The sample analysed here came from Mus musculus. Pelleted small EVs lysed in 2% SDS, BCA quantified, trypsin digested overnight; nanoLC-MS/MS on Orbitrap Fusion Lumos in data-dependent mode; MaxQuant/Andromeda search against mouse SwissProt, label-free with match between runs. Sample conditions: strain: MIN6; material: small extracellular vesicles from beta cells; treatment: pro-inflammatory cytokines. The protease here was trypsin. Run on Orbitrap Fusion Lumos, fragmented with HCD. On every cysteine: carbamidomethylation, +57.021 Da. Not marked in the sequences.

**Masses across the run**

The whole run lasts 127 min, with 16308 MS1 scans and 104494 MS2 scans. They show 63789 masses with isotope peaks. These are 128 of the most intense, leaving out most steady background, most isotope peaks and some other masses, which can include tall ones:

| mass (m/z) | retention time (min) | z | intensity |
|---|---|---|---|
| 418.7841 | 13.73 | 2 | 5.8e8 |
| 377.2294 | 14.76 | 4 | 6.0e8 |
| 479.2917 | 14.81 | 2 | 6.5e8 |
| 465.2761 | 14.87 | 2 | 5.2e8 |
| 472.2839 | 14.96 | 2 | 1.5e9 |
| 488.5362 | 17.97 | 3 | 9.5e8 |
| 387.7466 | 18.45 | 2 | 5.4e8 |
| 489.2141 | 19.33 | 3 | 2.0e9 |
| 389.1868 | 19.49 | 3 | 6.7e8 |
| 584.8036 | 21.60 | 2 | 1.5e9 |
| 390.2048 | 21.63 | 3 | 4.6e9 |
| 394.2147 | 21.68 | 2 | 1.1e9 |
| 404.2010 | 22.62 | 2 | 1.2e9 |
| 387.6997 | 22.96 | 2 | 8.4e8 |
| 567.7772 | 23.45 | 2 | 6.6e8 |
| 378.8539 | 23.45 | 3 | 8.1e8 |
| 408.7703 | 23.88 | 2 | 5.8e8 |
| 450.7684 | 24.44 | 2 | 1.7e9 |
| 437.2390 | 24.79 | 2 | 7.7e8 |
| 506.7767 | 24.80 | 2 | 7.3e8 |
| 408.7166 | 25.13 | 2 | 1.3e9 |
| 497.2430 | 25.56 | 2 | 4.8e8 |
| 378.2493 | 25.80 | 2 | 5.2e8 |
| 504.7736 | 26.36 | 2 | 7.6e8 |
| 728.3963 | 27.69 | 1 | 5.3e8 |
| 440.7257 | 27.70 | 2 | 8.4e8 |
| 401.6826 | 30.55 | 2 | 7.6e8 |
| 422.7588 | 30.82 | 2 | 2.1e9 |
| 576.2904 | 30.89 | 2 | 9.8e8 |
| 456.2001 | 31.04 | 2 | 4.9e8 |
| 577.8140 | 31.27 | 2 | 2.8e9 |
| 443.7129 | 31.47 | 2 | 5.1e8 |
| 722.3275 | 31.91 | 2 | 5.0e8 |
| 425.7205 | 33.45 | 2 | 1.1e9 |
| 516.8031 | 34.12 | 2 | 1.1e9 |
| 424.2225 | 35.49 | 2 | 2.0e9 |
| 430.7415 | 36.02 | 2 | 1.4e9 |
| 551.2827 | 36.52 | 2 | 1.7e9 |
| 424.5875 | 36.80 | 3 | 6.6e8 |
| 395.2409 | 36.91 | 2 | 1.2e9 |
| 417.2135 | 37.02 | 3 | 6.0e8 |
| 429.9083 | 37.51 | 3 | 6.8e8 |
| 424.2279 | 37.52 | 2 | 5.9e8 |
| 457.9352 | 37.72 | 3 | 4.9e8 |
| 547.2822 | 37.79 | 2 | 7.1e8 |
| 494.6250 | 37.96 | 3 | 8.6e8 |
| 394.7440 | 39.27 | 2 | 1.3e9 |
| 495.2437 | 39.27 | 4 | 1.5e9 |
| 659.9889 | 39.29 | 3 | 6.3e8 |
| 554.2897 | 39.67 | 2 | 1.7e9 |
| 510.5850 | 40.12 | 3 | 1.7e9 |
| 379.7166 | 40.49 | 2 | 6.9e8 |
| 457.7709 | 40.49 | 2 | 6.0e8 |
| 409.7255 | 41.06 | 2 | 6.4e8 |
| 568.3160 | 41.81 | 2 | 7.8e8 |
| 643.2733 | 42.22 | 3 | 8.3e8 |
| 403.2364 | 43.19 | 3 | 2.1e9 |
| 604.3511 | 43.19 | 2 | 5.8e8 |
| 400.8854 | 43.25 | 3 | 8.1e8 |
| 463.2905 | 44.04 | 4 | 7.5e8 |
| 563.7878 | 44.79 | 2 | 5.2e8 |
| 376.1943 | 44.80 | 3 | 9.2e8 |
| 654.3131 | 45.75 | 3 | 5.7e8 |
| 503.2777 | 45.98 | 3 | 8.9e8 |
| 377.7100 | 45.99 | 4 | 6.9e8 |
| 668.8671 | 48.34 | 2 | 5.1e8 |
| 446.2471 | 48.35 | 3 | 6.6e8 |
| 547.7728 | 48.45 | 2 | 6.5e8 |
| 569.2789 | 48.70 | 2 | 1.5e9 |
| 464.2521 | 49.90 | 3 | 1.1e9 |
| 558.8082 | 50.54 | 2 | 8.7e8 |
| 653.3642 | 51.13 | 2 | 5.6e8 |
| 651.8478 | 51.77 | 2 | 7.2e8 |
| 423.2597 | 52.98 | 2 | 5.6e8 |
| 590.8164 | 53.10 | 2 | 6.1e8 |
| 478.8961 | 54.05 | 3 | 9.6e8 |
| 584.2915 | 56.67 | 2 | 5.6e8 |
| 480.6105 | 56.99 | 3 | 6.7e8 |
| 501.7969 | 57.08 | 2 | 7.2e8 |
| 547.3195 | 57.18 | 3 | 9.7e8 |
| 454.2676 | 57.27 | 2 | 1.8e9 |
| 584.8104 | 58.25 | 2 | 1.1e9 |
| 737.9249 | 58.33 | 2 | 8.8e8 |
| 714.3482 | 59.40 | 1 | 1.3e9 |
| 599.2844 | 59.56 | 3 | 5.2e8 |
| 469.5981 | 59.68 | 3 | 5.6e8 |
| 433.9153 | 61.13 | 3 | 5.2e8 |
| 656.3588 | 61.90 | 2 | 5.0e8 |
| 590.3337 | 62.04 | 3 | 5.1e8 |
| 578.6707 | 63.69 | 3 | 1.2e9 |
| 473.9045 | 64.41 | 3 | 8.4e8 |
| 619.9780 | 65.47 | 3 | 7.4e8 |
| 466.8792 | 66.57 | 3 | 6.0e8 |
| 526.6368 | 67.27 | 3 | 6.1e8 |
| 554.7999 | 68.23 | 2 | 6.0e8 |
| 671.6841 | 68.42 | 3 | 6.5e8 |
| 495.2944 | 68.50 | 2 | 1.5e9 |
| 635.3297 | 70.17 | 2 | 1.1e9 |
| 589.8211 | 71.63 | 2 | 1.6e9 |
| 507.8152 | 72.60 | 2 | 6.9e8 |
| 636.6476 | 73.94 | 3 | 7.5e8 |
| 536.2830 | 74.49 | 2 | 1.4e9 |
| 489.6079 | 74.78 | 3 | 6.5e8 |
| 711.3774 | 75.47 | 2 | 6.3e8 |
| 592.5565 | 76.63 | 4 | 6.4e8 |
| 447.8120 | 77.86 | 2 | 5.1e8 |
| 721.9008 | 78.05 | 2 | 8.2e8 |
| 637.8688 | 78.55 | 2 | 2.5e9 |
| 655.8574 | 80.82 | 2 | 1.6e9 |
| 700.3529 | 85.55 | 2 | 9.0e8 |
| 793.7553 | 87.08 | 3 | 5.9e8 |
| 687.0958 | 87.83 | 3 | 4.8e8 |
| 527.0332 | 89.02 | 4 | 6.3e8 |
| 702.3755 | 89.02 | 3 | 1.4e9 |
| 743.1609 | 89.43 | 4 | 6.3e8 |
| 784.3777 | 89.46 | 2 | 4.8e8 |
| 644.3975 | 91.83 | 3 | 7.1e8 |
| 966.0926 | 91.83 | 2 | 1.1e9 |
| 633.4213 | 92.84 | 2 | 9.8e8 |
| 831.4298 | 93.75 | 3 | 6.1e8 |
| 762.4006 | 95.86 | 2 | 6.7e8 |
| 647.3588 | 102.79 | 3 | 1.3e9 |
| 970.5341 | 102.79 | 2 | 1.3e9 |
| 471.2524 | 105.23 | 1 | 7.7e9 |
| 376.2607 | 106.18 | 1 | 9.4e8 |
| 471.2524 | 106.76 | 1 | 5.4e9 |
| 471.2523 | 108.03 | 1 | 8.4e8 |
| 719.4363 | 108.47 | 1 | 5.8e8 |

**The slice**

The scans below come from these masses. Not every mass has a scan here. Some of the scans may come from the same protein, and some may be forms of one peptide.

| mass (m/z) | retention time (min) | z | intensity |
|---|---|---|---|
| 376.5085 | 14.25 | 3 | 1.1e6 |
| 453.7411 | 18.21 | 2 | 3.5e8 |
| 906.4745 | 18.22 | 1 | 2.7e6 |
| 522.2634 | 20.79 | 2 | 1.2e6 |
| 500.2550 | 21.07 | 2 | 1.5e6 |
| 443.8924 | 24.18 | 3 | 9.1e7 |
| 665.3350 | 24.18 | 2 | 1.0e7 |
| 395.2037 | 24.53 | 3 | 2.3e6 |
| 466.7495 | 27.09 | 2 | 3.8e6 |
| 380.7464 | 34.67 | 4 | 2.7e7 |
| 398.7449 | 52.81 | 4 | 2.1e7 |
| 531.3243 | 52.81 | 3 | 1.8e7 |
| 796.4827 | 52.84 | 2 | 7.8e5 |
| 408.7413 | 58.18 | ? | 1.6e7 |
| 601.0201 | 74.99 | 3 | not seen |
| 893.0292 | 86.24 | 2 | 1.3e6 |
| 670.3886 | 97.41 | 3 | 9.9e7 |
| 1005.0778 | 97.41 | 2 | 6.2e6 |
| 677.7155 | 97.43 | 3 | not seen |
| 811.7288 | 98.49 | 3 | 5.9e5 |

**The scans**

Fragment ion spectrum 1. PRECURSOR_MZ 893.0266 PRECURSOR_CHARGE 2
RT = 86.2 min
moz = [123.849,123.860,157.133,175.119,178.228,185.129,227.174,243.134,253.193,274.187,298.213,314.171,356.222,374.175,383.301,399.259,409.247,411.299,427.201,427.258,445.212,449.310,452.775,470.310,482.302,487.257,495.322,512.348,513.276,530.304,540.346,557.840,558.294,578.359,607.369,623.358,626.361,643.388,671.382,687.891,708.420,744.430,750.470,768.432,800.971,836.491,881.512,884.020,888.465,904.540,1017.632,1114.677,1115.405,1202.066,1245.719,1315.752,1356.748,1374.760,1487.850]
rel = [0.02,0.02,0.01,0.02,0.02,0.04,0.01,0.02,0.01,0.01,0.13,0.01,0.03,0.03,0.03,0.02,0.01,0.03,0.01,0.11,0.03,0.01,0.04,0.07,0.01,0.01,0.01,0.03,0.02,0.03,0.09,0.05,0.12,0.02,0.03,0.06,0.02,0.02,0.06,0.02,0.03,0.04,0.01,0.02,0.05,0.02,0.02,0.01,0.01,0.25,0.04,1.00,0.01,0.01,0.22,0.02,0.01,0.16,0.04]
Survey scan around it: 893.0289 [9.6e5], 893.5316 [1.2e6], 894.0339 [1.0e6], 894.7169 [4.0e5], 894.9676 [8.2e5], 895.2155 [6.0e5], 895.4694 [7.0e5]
Fragment ions:
y1: 175.119
y2: 274.187
y4: 470.310
y5: 607.369
y6: 708.420
y8: 904.540
y8(2+): 452.775
y9: 1017.632
y10: 1114.677
y10(2+): 557.840
y11: 1245.719
y11(2+): 623.358
y12: 1374.760
y12(2+): 687.891
y13: 1487.850
y13(2+): 744.430
y14(2+): 800.971
y15(2+): 836.491
b2: 185.129
b3: 298.213
b4: 411.299
b5: 540.346
b6: 671.382
b7: 768.432
b8: 881.512
b12: 1315.752
y12-H2O: 1356.748
a2: 157.133
a4: 383.301
a5: 512.348
a6: 643.388
p-H2O(2+): 884.020
internal LL: 227.174
internal LE: 243.134
internal LLE: 356.222
internal LEM: 374.175
internal ALLE: 427.258
internal LLEM: 487.257
Proposed sequence: IALLEMPLPVTHPVVR
Match confidence: 0.99

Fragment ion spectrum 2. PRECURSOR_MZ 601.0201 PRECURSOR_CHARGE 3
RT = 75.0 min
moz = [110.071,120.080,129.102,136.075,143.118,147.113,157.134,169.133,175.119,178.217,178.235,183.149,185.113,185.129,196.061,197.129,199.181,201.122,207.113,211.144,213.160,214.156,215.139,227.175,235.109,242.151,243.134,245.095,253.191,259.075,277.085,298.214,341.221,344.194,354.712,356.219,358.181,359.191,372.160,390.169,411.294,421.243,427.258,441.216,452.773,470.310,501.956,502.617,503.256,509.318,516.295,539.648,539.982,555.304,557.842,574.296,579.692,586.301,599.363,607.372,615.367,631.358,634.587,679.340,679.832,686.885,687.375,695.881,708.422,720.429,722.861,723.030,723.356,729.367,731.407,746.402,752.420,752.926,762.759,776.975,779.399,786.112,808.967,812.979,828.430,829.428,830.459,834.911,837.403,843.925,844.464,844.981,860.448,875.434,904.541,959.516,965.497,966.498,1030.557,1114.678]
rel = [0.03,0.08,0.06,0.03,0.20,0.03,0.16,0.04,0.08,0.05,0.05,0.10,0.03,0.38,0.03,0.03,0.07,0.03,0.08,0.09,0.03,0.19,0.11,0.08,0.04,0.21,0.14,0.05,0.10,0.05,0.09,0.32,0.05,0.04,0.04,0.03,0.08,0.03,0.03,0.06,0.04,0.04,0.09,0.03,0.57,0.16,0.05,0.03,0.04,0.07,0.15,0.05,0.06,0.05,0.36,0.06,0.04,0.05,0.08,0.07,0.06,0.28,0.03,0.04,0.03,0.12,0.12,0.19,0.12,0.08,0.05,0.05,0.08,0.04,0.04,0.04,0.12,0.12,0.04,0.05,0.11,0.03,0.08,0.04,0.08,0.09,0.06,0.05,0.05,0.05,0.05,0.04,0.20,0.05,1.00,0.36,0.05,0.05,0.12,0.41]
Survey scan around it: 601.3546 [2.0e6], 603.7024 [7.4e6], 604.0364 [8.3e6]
Compared with scan 1, the neutral mass is about 16.00 Da heavier. The peaks in common include scan 1's y1, y4, y5, y6, y8, y8(2+), y10 and y10(2+). Shifted by that mass, divided by the ion's charge: that scan's b6 to 687.375, y11(2+) to 631.358, y12(2+) to 695.881, y13(2+) to 752.420, y14(2+) to 808.967.
Fragment ions:
y1: 175.119
y4: 470.310
y5: 607.372
y6: 708.422
y6(2+): 354.712
y8: 904.541
y8(2+): 452.773
y9(2+): 509.318
y10: 1114.678
y10(2+): 557.842
y11(2+): 631.358
y12(2+): 695.881
y13(2+): 752.420
y14(2+): 808.967
y14(3+): 539.648
b2: 185.129
b3: 298.214
b4: 411.294
b6: 687.375
y11-CH4SO(2+): 599.363
y13-CH4SO(2+): 720.429
a2: 157.134
internal PV-CO: 169.133
internal PL-CO: 183.149
internal PV: 197.129
internal LL-CO: 199.181
internal VT: 201.122
internal PL: 211.144
internal LE-CO: 215.139
internal LL: 227.175
internal LE: 243.134
internal M[Oxidation]P: 245.095
internal EM[Oxidation]-H2O: 259.075
internal EM[Oxidation]: 277.085
internal LLE: 356.219
internal M[Oxidation]PL: 358.181
internal LEM[Oxidation]-H2O: 372.160
internal LEM[Oxidation]: 390.169
internal ALLE: 427.258
internal LLEM[Oxidation]: 503.256
H immonium: 110.071
y14(3+) 13C: 539.982
y13(2+) 13C: 752.926
Proposed sequence: IALLEM[Oxidation]PLPVTHPVVR
Match confidence: 0.99

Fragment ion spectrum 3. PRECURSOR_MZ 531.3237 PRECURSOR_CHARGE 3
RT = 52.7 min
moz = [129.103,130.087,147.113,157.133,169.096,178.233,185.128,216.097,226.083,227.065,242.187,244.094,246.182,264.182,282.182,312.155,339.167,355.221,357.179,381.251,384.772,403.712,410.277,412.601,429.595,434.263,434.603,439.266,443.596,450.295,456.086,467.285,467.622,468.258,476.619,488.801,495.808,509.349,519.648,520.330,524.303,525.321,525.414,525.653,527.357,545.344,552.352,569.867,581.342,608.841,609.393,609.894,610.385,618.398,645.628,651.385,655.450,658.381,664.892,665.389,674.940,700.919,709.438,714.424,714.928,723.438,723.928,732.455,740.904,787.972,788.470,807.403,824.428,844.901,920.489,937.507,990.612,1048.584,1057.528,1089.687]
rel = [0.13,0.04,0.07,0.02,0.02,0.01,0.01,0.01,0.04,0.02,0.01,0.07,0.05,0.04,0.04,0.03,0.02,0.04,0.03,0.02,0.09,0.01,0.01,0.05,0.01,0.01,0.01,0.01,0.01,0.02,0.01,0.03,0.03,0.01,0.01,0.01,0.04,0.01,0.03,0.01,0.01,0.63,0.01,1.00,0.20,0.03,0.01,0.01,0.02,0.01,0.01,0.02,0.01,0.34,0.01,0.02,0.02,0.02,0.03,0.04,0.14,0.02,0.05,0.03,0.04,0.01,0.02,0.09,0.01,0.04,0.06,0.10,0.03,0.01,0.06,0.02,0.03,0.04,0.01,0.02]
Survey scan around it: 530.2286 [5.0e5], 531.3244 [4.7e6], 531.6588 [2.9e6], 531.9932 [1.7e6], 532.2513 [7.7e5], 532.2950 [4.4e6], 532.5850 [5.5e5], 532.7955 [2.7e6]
Fragment ions:
y1: 147.113
y2: 246.182
y5: 527.357
y5(2+): 264.182
y6: 655.450
y7(2+): 384.772
y10(2+): 569.867
y11(2+): 618.398
y11(3+): 412.601
y12(2+): 674.940
y12(3+): 450.295
y13(2+): 732.455
b2: 244.094
b3: 357.179
b7: 824.428
b8: 937.507
y1-H2O: 129.103
y1-NH3: 130.087
y11-H2O(2+): 609.393
b2-H2O: 226.083
b2-NH3: 227.065
b3-H2O: 339.167
b7-NH3: 807.403
b7-H2O(2+): 403.712
b8-NH3: 920.489
b9-NH3: 1048.584
b9-H2O(2+): 524.303
b11-NH3(2+): 608.841
b12-H2O(2+): 664.892
b12-NH3(2+): 665.389
b13-H2O(2+): 714.424
a2: 216.097
p-H2O(3+): 525.321
p-NH3(3+): 525.653
internal AI-CO: 157.133
internal PA: 169.096
internal AI: 185.128
internal LK: 242.187
internal PAI: 282.182
internal PAIV: 381.251
internal LKPA: 410.277
internal PVRD: 468.258
internal PVRDL: 581.342
internal PVRDLK: 709.438
y11-H2O(2+) 13C: 609.894
b13-H2O(2+) 13C: 714.928
Proposed sequence: QDIPVRDLKPAIVK
Match confidence: 0.99

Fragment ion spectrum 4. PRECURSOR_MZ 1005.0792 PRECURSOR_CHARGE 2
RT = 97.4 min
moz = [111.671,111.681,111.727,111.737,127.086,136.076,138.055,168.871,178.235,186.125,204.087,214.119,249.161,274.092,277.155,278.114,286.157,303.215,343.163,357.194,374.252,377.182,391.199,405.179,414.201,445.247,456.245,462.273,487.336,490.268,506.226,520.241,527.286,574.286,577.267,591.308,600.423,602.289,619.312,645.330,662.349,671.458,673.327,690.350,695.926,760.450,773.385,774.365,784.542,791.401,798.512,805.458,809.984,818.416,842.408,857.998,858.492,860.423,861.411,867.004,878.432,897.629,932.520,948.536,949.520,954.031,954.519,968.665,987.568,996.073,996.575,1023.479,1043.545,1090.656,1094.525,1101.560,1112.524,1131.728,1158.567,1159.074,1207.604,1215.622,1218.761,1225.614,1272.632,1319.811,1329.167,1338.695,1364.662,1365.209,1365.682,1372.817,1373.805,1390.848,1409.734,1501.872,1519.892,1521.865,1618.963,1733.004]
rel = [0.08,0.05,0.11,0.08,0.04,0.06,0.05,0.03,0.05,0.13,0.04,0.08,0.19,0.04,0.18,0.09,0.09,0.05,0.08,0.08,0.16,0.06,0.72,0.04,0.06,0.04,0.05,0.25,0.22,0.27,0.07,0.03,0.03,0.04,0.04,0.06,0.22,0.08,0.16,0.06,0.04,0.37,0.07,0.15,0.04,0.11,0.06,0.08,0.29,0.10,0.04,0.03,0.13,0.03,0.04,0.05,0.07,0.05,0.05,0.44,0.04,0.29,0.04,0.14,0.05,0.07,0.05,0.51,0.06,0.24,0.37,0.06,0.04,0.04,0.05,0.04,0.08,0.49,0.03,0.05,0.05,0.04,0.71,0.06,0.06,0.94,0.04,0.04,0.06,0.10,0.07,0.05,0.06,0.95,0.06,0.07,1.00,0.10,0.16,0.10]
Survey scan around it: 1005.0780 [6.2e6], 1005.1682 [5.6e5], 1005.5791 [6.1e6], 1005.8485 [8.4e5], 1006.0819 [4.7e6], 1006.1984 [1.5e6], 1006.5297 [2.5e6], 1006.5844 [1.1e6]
Fragment ions:
y2: 303.215
y3: 374.252
y4: 487.336
y5: 600.423
y6: 671.458
y7: 784.542
y8: 897.629
y9: 968.665
y10: 1131.728
y11: 1218.761
y12: 1319.811
y13: 1390.848
y13(2+): 695.926
y14: 1519.892
y14(2+): 760.450
y15: 1618.963
y15(2+): 809.984
y16: 1733.004
y16(2+): 867.004
y17(2+): 948.536
b2: 277.155
b3: 391.199
b4: 490.268
b5: 619.312
b6: 690.350
b7: 791.401
b8: 878.432
b10: 1112.524
b11: 1225.614
b12: 1338.695
b13: 1409.734
y14-H2O: 1501.872
y16-H2O(2+): 857.998
y16-NH3(2+): 858.492
b5-NH3: 602.289
b6-NH3: 673.327
b7-H2O: 773.385
b7-NH3: 774.365
b8-H2O: 860.423
b9-H2O: 1023.479
b10-H2O: 1094.525
b11-H2O: 1207.604
a2: 249.161
a4: 462.273
a6: 662.349
p-H2O(2+): 996.073
p-NH3(2+): 996.575
internal NV-CO: 186.125
internal NV: 214.119
internal YN: 278.114
internal NVE: 343.163
internal YNV: 377.182
internal NVEA: 414.201
internal YNVE: 506.226
Y immonium: 136.076
Proposed sequence: LYNVEATSYALLALLARK
Match confidence: 0.99

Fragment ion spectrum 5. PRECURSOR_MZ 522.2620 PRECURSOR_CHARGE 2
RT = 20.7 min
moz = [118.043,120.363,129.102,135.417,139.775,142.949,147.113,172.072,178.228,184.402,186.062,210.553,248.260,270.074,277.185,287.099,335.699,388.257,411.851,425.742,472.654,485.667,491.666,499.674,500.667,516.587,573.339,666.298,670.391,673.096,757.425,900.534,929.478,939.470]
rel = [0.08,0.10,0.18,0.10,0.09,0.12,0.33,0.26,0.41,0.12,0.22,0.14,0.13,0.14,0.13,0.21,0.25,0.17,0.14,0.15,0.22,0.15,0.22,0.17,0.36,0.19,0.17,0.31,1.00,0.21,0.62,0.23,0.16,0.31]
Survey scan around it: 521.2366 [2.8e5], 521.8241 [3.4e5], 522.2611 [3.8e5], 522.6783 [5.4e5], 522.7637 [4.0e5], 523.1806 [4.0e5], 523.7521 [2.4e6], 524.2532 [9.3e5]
Fragment ions:
y1: 147.113
y3: 388.257
y5: 573.339
y6: 670.391
y6(2+): 335.699
y7: 757.425
y9: 929.478
b2: 172.072
b3: 287.099
y1-H2O: 129.102
b3-NH3: 270.074
Proposed sequence: NGDSPGQLQK
Match confidence: 0.99
Protein: Protein mono-ADP-ribosyltransferase PARP4 (Parp4, E9PYK3)

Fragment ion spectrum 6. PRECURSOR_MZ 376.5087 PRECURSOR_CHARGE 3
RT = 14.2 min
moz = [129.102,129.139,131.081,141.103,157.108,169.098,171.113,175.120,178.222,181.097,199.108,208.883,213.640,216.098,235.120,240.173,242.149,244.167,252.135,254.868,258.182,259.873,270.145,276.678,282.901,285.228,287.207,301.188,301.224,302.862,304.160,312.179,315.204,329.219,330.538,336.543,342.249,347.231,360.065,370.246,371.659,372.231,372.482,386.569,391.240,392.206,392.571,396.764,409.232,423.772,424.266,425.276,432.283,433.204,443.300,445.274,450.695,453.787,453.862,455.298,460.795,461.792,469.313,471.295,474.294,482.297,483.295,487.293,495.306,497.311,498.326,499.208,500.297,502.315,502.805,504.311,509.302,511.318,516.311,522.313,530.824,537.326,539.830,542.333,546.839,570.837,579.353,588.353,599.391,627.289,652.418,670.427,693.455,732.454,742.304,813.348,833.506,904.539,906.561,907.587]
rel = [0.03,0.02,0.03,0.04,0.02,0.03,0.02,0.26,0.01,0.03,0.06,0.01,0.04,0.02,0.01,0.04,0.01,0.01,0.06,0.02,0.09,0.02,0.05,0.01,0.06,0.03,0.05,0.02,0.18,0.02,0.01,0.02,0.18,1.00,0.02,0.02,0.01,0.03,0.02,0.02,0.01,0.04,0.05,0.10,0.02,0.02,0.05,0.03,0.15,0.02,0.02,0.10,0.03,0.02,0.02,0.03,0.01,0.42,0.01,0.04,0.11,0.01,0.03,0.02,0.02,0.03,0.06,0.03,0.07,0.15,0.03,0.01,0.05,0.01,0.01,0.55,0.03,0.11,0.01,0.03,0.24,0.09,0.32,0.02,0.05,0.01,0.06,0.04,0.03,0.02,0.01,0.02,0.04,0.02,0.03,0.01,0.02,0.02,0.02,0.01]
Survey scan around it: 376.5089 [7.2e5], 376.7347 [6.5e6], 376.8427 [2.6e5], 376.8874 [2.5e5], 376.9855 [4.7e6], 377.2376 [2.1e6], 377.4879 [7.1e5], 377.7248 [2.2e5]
Fragment ions:
y1: 175.120
y2: 304.160
y3: 433.204
y5: 627.289
y6: 742.304
y6(2+): 371.659
y7: 813.348
y8(2+): 450.695
y1-H2O: 157.108
y9-NH3(2+): 499.208
Proposed sequence: LNSAN[Deamidated]GHEER
Match confidence: 0.75
Protein: RNA-binding protein 39 (Rbm39, Q8VH51), if the peptide is right

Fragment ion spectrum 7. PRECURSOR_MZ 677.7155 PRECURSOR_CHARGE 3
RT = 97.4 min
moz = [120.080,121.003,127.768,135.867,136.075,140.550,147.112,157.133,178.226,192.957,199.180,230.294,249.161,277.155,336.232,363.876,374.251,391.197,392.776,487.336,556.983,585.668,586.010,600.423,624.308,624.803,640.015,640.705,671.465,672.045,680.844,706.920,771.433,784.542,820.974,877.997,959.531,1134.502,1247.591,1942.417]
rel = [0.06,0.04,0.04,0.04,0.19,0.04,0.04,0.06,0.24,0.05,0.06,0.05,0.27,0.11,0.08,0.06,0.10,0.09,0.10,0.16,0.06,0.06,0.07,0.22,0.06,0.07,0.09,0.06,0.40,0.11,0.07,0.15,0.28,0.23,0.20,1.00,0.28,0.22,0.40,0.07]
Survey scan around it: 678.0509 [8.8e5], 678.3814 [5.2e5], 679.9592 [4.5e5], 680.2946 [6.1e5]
Compared with scan 4, the neutral mass is about 21.98 Da heavier. The peaks in common include that scan's b2, b3, y3, y4, y5, y6 and y7. Shifted by that mass, divided by the ion's charge: scan 4's b10 to 1134.502, b11 to 1247.591, y14(2+) to 771.433, y15(2+) to 820.974, y16(2+) to 877.997.
Fragment ions:
y1: 147.112
y3: 374.251
y4: 487.336
y5: 600.423
y6: 671.465
y6(2+): 336.232
y7: 784.542
y7(2+): 392.776
y14(2+): 771.433
y15(2+): 820.974
y16(2+): 877.997
y16(3+): 585.668
y17(2+): 959.531
y17(3+): 640.015
b2: 277.155
b3: 391.197
b10: 1134.502
b11: 1247.591
a2: 249.161
p-NH3(3+): 672.045
Y immonium: 136.075
Proposed sequence: LYNVEATSYALLALLARK, carrying a sodium ion in place of a proton (+21.982 Da) at an undetermined site
Match confidence: 0.90

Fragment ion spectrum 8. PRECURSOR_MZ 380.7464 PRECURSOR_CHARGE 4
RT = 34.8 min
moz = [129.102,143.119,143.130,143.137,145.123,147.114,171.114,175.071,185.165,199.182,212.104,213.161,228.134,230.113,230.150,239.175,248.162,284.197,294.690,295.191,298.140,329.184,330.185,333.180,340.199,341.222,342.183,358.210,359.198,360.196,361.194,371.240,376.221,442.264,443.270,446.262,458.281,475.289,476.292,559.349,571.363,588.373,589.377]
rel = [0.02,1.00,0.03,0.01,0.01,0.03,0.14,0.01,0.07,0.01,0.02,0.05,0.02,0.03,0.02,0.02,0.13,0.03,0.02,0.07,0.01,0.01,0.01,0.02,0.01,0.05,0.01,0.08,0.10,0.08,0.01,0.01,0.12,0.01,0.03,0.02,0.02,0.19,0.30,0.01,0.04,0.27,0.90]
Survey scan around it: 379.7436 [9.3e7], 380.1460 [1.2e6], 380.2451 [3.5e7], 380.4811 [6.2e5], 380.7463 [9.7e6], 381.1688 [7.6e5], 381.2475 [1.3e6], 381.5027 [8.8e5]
Fragment ions:
y1: 147.114
y8(2+): 476.292
y10(2+): 589.377
y10(4+): 295.191
b2: 213.161
b3: 341.222
y1-H2O: 129.102
a2: 185.165
internal NPK: 340.199
Proposed sequence: VIQLLKISNPKHK via the M+2 peak
Match confidence: 0.25
Protein: HEAT repeat-containing protein 1 (Heatr1, G3X9B1), if the peptide is right

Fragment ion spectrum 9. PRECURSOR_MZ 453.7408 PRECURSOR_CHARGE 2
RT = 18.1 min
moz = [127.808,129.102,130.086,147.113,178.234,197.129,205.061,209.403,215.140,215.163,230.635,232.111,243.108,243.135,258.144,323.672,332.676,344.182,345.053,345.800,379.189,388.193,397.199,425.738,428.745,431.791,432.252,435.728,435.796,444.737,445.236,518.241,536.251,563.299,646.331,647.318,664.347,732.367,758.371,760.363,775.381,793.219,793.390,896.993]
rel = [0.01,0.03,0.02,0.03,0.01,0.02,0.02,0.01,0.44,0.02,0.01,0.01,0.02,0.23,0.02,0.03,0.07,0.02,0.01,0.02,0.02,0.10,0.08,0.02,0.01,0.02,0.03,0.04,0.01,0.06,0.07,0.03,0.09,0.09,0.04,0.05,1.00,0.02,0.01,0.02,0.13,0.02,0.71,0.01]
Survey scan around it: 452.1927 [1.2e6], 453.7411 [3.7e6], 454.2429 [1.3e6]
Fragment ions:
y1: 147.113
y4: 563.299
y5: 664.347
y5(2+): 332.676
y6: 793.390
y6(2+): 397.199
b2: 243.135
b3: 344.182
b6: 760.363
y1-H2O: 129.102
y1-NH3: 130.086
y2-H2O: 258.144
y5-H2O: 646.331
y5-NH3: 647.318
y5-H2O(2+): 323.672
y6-H2O: 775.381
y6-H2O(2+): 388.193
a2: 215.140
p-H2O(2+): 444.737
internal ETMR: 518.241
Proposed sequence: IETMREK
Match confidence: 0.99

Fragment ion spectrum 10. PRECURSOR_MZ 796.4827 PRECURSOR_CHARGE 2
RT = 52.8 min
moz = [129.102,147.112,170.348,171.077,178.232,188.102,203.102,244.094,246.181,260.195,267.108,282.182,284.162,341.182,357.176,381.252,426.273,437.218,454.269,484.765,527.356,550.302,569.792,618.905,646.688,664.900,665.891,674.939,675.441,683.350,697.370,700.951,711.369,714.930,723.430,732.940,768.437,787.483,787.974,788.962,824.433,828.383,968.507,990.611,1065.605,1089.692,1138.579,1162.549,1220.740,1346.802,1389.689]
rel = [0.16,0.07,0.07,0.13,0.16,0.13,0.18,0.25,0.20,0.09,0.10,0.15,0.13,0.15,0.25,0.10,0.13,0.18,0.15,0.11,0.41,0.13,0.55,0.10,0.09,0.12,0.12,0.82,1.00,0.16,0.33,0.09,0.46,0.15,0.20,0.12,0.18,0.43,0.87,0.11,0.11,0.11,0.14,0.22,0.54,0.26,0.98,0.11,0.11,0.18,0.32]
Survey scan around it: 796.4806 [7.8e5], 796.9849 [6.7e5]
Same neutral mass as scan 3, at another charge and at about the same time. The peaks in common include scan 3's b2, b3, b7, y1, y2, y5 and y12(2+).
Fragment ions:
y1: 147.112
y2: 246.181
y5: 527.356
y12(2+): 674.939
b2: 244.094
b3: 357.176
b7: 824.433
b9: 1065.605
b12: 1346.802
b13(2+): 723.430
y1-H2O: 129.102
b12-H2O(2+): 664.900
p-H2O(2+): 787.483
p-NH3(2+): 787.974
internal PAI: 282.182
internal PAIV: 381.252
internal DLKP: 454.269
y12(2+) 13C: 675.441
Proposed sequence: QDIPVRDLKPAIVK
Match confidence: 0.75

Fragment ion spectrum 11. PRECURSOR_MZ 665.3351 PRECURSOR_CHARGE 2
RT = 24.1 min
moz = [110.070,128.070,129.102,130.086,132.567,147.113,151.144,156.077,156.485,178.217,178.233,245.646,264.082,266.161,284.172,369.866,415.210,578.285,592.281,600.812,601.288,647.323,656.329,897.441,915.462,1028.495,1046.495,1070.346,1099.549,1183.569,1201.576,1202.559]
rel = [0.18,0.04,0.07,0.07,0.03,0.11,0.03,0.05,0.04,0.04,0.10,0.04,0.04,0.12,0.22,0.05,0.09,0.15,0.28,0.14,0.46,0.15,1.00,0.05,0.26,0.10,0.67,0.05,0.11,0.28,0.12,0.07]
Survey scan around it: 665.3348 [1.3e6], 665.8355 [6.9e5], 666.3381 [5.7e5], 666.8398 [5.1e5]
Fragment ions:
y1: 147.113
y2: 284.172
y3: 415.210
y10(2+): 600.812
b8: 915.462
b9: 1046.495
b10(2+): 592.281
y1-H2O: 129.102
y1-NH3: 130.086
y2-H2O: 266.161
b8-H2O: 897.441
b9-H2O: 1028.495
p-H2O(2+): 656.329
H immonium: 110.070
Proposed sequence: ETASLRQEMHK
Match confidence: 0.85

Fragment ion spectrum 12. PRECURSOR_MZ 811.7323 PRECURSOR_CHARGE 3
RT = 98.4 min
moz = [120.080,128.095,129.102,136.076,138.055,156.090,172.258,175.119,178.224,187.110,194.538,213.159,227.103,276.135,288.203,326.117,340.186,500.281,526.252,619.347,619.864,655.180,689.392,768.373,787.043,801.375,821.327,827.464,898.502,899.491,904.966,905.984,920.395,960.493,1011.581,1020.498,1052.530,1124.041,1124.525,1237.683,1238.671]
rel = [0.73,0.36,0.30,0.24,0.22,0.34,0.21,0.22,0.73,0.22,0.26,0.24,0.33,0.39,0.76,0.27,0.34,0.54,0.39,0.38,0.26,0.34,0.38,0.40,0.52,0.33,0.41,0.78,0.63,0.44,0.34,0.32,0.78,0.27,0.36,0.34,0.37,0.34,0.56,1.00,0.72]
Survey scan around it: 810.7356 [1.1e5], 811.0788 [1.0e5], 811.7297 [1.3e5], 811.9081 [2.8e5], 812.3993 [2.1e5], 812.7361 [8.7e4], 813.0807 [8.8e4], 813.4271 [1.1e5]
Fragment ions:
y1: 175.119
y2: 288.203
y4: 500.281
y7: 827.464
y8: 898.502
y9: 1011.581
y11: 1237.683
y11(2+): 619.347
b7: 821.327
b8: 920.395
internal PEL: 340.186
internal PELAD: 526.252
F immonium: 120.080
Proposed sequence: ESEACMLVFQPELADVLPDLR via the M+1 peak
Match confidence: 0.55
Also possible: ESEACMLVFQ[Deamidated]PELADVLPDLR, 0.30
The extra dalton could be deamidation or an isotope peak.
Protein: Protein mono-ADP-ribosyltransferase PARP4 (Parp4, E9PYK3)

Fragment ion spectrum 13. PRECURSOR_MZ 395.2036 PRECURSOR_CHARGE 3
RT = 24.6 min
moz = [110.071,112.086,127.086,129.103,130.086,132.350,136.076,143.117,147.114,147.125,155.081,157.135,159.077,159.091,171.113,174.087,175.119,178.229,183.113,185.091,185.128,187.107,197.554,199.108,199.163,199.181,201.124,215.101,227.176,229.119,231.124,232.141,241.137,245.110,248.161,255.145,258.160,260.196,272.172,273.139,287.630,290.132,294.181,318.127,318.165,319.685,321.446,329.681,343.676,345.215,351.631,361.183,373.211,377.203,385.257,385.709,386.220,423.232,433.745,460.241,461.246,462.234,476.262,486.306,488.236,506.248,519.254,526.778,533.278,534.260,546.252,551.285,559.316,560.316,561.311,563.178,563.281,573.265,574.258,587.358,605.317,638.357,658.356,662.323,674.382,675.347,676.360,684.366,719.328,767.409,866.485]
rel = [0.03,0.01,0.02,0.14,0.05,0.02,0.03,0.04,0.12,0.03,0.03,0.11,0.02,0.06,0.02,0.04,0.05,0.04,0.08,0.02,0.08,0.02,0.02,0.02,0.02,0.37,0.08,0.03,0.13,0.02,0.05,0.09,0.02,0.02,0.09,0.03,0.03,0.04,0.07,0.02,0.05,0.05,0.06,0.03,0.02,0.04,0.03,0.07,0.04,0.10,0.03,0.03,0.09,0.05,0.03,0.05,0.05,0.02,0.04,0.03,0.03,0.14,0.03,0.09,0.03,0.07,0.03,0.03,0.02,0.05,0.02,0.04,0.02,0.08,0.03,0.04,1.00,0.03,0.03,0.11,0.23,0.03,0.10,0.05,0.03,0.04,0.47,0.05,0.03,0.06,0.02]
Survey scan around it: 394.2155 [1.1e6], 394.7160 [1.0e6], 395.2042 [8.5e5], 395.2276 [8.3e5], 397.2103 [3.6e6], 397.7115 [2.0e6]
Fragment ions:
y1: 147.114
y3: 373.211
y3(2+): 187.107
y5: 638.357
y5(2+): 319.685
y6: 767.409
y7: 866.485
y7(2+): 433.745
y8(2+): 526.778
b2: 318.127
b8(2+): 519.254
y1-H2O: 129.103
y1-NH3: 130.086
a2: 290.132
H immonium: 110.071
W immonium: 159.091
Proposed sequence: MWVEKHPEK
Match confidence: 0.90
Protein: Protein mono-ADP-ribosyltransferase PARP4 (Parp4, E9PYK3)

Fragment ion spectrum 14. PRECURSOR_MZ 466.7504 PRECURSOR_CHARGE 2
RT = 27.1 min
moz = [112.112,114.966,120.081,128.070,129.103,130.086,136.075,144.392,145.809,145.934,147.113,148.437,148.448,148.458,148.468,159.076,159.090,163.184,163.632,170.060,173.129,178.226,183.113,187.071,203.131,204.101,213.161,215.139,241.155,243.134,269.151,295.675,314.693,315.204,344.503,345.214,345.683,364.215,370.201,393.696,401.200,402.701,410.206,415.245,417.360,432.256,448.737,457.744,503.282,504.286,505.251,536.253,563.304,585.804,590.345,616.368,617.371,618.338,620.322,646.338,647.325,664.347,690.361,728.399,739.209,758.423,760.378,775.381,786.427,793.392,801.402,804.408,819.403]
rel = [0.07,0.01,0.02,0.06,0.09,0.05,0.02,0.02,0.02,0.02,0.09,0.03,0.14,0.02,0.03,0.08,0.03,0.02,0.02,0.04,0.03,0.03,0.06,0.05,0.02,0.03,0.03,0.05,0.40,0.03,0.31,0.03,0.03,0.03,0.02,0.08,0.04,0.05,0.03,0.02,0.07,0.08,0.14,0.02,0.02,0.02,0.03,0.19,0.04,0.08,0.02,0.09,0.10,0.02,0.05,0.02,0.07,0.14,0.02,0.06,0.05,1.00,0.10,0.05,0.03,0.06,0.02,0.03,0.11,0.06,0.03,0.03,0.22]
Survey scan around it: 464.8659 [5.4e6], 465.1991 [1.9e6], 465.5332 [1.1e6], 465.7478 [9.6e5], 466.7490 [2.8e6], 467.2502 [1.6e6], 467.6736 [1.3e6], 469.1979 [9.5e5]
Fragment ions: no ion series assigned
Proposed sequence: unassigned

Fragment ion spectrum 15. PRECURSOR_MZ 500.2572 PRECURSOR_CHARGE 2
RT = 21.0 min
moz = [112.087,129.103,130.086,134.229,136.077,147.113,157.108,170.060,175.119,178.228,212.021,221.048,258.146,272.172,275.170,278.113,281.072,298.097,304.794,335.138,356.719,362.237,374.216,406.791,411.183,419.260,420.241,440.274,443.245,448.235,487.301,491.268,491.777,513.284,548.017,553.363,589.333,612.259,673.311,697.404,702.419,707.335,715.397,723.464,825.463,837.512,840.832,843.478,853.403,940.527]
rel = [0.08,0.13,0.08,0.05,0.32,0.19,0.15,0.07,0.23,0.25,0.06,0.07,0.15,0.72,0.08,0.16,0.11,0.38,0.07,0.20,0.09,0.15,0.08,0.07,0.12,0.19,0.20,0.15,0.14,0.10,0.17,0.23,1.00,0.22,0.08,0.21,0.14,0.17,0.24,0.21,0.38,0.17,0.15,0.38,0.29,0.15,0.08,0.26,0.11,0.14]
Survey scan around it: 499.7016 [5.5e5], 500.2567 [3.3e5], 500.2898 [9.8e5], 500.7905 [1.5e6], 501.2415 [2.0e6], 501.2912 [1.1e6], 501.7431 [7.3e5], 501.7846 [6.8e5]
Fragment ions:
y1: 147.113
y2: 275.170
y5: 589.333
y6: 702.419
y7(2+): 420.241
b2: 298.097
b3: 411.183
b5: 612.259
b7: 853.403
y1-H2O: 129.103
y1-NH3: 130.086
y2-NH3: 258.146
b6-H2O: 707.335
Proposed sequence: CHLNSIQK
Match confidence: 0.99
Protein: Protein mono-ADP-ribosyltransferase PARP4 (Parp4, E9PYK3)
Further peaks fit a co-eluting peptide: YNGLIHRK, 2+, precursor 500.79. Ions: b2 278.113, b3 335.138, y3 440.274, y4 553.363, y6 723.464, y7 837.512

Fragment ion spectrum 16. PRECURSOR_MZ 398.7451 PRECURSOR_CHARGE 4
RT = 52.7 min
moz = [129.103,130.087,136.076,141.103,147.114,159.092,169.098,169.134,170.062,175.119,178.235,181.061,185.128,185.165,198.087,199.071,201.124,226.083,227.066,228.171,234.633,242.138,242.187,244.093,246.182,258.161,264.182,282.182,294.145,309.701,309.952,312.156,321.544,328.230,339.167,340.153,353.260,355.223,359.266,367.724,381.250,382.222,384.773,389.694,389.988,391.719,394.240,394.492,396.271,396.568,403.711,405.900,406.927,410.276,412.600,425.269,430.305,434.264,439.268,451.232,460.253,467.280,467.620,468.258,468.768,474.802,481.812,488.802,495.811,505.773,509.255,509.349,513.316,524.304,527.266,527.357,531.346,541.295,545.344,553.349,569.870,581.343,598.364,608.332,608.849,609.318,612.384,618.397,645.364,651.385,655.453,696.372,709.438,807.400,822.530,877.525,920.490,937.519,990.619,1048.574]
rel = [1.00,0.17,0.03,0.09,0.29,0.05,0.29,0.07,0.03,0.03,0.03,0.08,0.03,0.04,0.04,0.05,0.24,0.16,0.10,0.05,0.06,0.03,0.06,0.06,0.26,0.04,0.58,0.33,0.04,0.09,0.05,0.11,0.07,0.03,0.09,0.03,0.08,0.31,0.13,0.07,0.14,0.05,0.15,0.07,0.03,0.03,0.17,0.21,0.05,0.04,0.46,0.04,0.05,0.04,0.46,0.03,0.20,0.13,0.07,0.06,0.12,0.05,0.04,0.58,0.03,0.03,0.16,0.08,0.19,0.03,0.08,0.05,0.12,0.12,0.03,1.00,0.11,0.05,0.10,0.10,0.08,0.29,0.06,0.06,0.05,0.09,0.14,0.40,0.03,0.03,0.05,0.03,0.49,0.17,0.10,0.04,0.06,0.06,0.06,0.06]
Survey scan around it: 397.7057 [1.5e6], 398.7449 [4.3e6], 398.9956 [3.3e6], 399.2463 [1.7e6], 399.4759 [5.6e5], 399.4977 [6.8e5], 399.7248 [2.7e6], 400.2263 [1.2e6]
Same neutral mass as scan 3, at another charge and at about the same time. Recurring here: that scan's y2, y5, y5(2+), y6, y7(2+), y10(2+), y11(2+) and y11(3+).
Fragment ions:
y1: 147.114
y2: 246.182
y3: 359.266
y4: 430.305
y5: 527.357
y5(2+): 264.182
y6: 655.453
y6(2+): 328.230
y7(2+): 384.773
y10(2+): 569.870
y11(2+): 618.397
y11(3+): 412.600
y11(4+): 309.701
b2: 244.093
b8: 937.519
y1-H2O: 129.103
y1-NH3: 130.087
y2-H2O: 228.171
b2-H2O: 226.083
b2-NH3: 227.066
b3-H2O: 339.167
b3-NH3: 340.153
b7-NH3: 807.400
b7-H2O(2+): 403.711
b8-NH3: 920.490
b8-H2O(2+): 460.253
b9-NH3: 1048.574
b9-H2O(2+): 524.304
p-H2O(4+): 394.240
p-NH3(4+): 394.492
internal PA-CO: 141.103
internal PA: 169.098
internal AI: 185.128
internal LK: 242.187
internal PAI: 282.182
internal PAIV: 381.250
internal LKPA: 410.276
internal PVRD: 468.258
internal RDLK: 513.316
internal PVRDL: 581.343
internal PVRDLK: 709.438
y11(4+) 13C: 309.952
Proposed sequence: QDIPVRDLKPAIVK
Match confidence: 0.99

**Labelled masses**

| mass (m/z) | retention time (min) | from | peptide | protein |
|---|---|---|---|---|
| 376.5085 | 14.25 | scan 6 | LNSAN[Deamidated]GHEER (uncertain) | Rbm39, if the peptide is right |
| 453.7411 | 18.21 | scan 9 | IETMREK | - |
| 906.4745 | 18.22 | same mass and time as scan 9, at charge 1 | IETMREK | - |
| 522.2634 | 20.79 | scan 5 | NGDSPGQLQK | Parp4 |
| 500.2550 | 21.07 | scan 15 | CHLNSIQK | Parp4 |
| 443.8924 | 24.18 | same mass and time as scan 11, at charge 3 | ETASLRQEMHK | - |
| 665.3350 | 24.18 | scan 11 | ETASLRQEMHK | - |
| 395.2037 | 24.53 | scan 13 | MWVEKHPEK | Parp4 |
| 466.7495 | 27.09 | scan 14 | no label | - |
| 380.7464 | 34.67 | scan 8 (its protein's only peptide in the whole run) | VIQLLKISNPKHK via the M+2 peak (only a guess) | Heatr1, if the peptide is right (rests on one peptide) |
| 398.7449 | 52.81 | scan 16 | QDIPVRDLKPAIVK | - |
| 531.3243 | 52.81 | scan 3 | QDIPVRDLKPAIVK | - |
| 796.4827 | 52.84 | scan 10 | QDIPVRDLKPAIVK (uncertain) | - |
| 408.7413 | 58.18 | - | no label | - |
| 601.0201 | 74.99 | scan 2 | IALLEM[Oxidation]PLPVTHPVVR | - |
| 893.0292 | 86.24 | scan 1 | IALLEMPLPVTHPVVR | - |
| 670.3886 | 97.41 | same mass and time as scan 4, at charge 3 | LYNVEATSYALLALLARK | - |
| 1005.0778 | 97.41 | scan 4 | LYNVEATSYALLALLARK | - |
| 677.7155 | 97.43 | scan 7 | LYNVEATSYALLALLARK + a sodium ion in place of a proton (+21.982 Da) (site open) | - |
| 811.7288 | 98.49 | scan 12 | ESEACMLVFQPELADVLPDLR via the M+1 peak (uncertain) | Parp4 |

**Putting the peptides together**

- Scans 5, 12, 13 and 15: 4 peptides of Protein mono-ADP-ribosyltransferase PARP4 (Parp4, E9PYK3). These scans cover residues 59-66, 303-312 and 836-865 of its 1969 residues.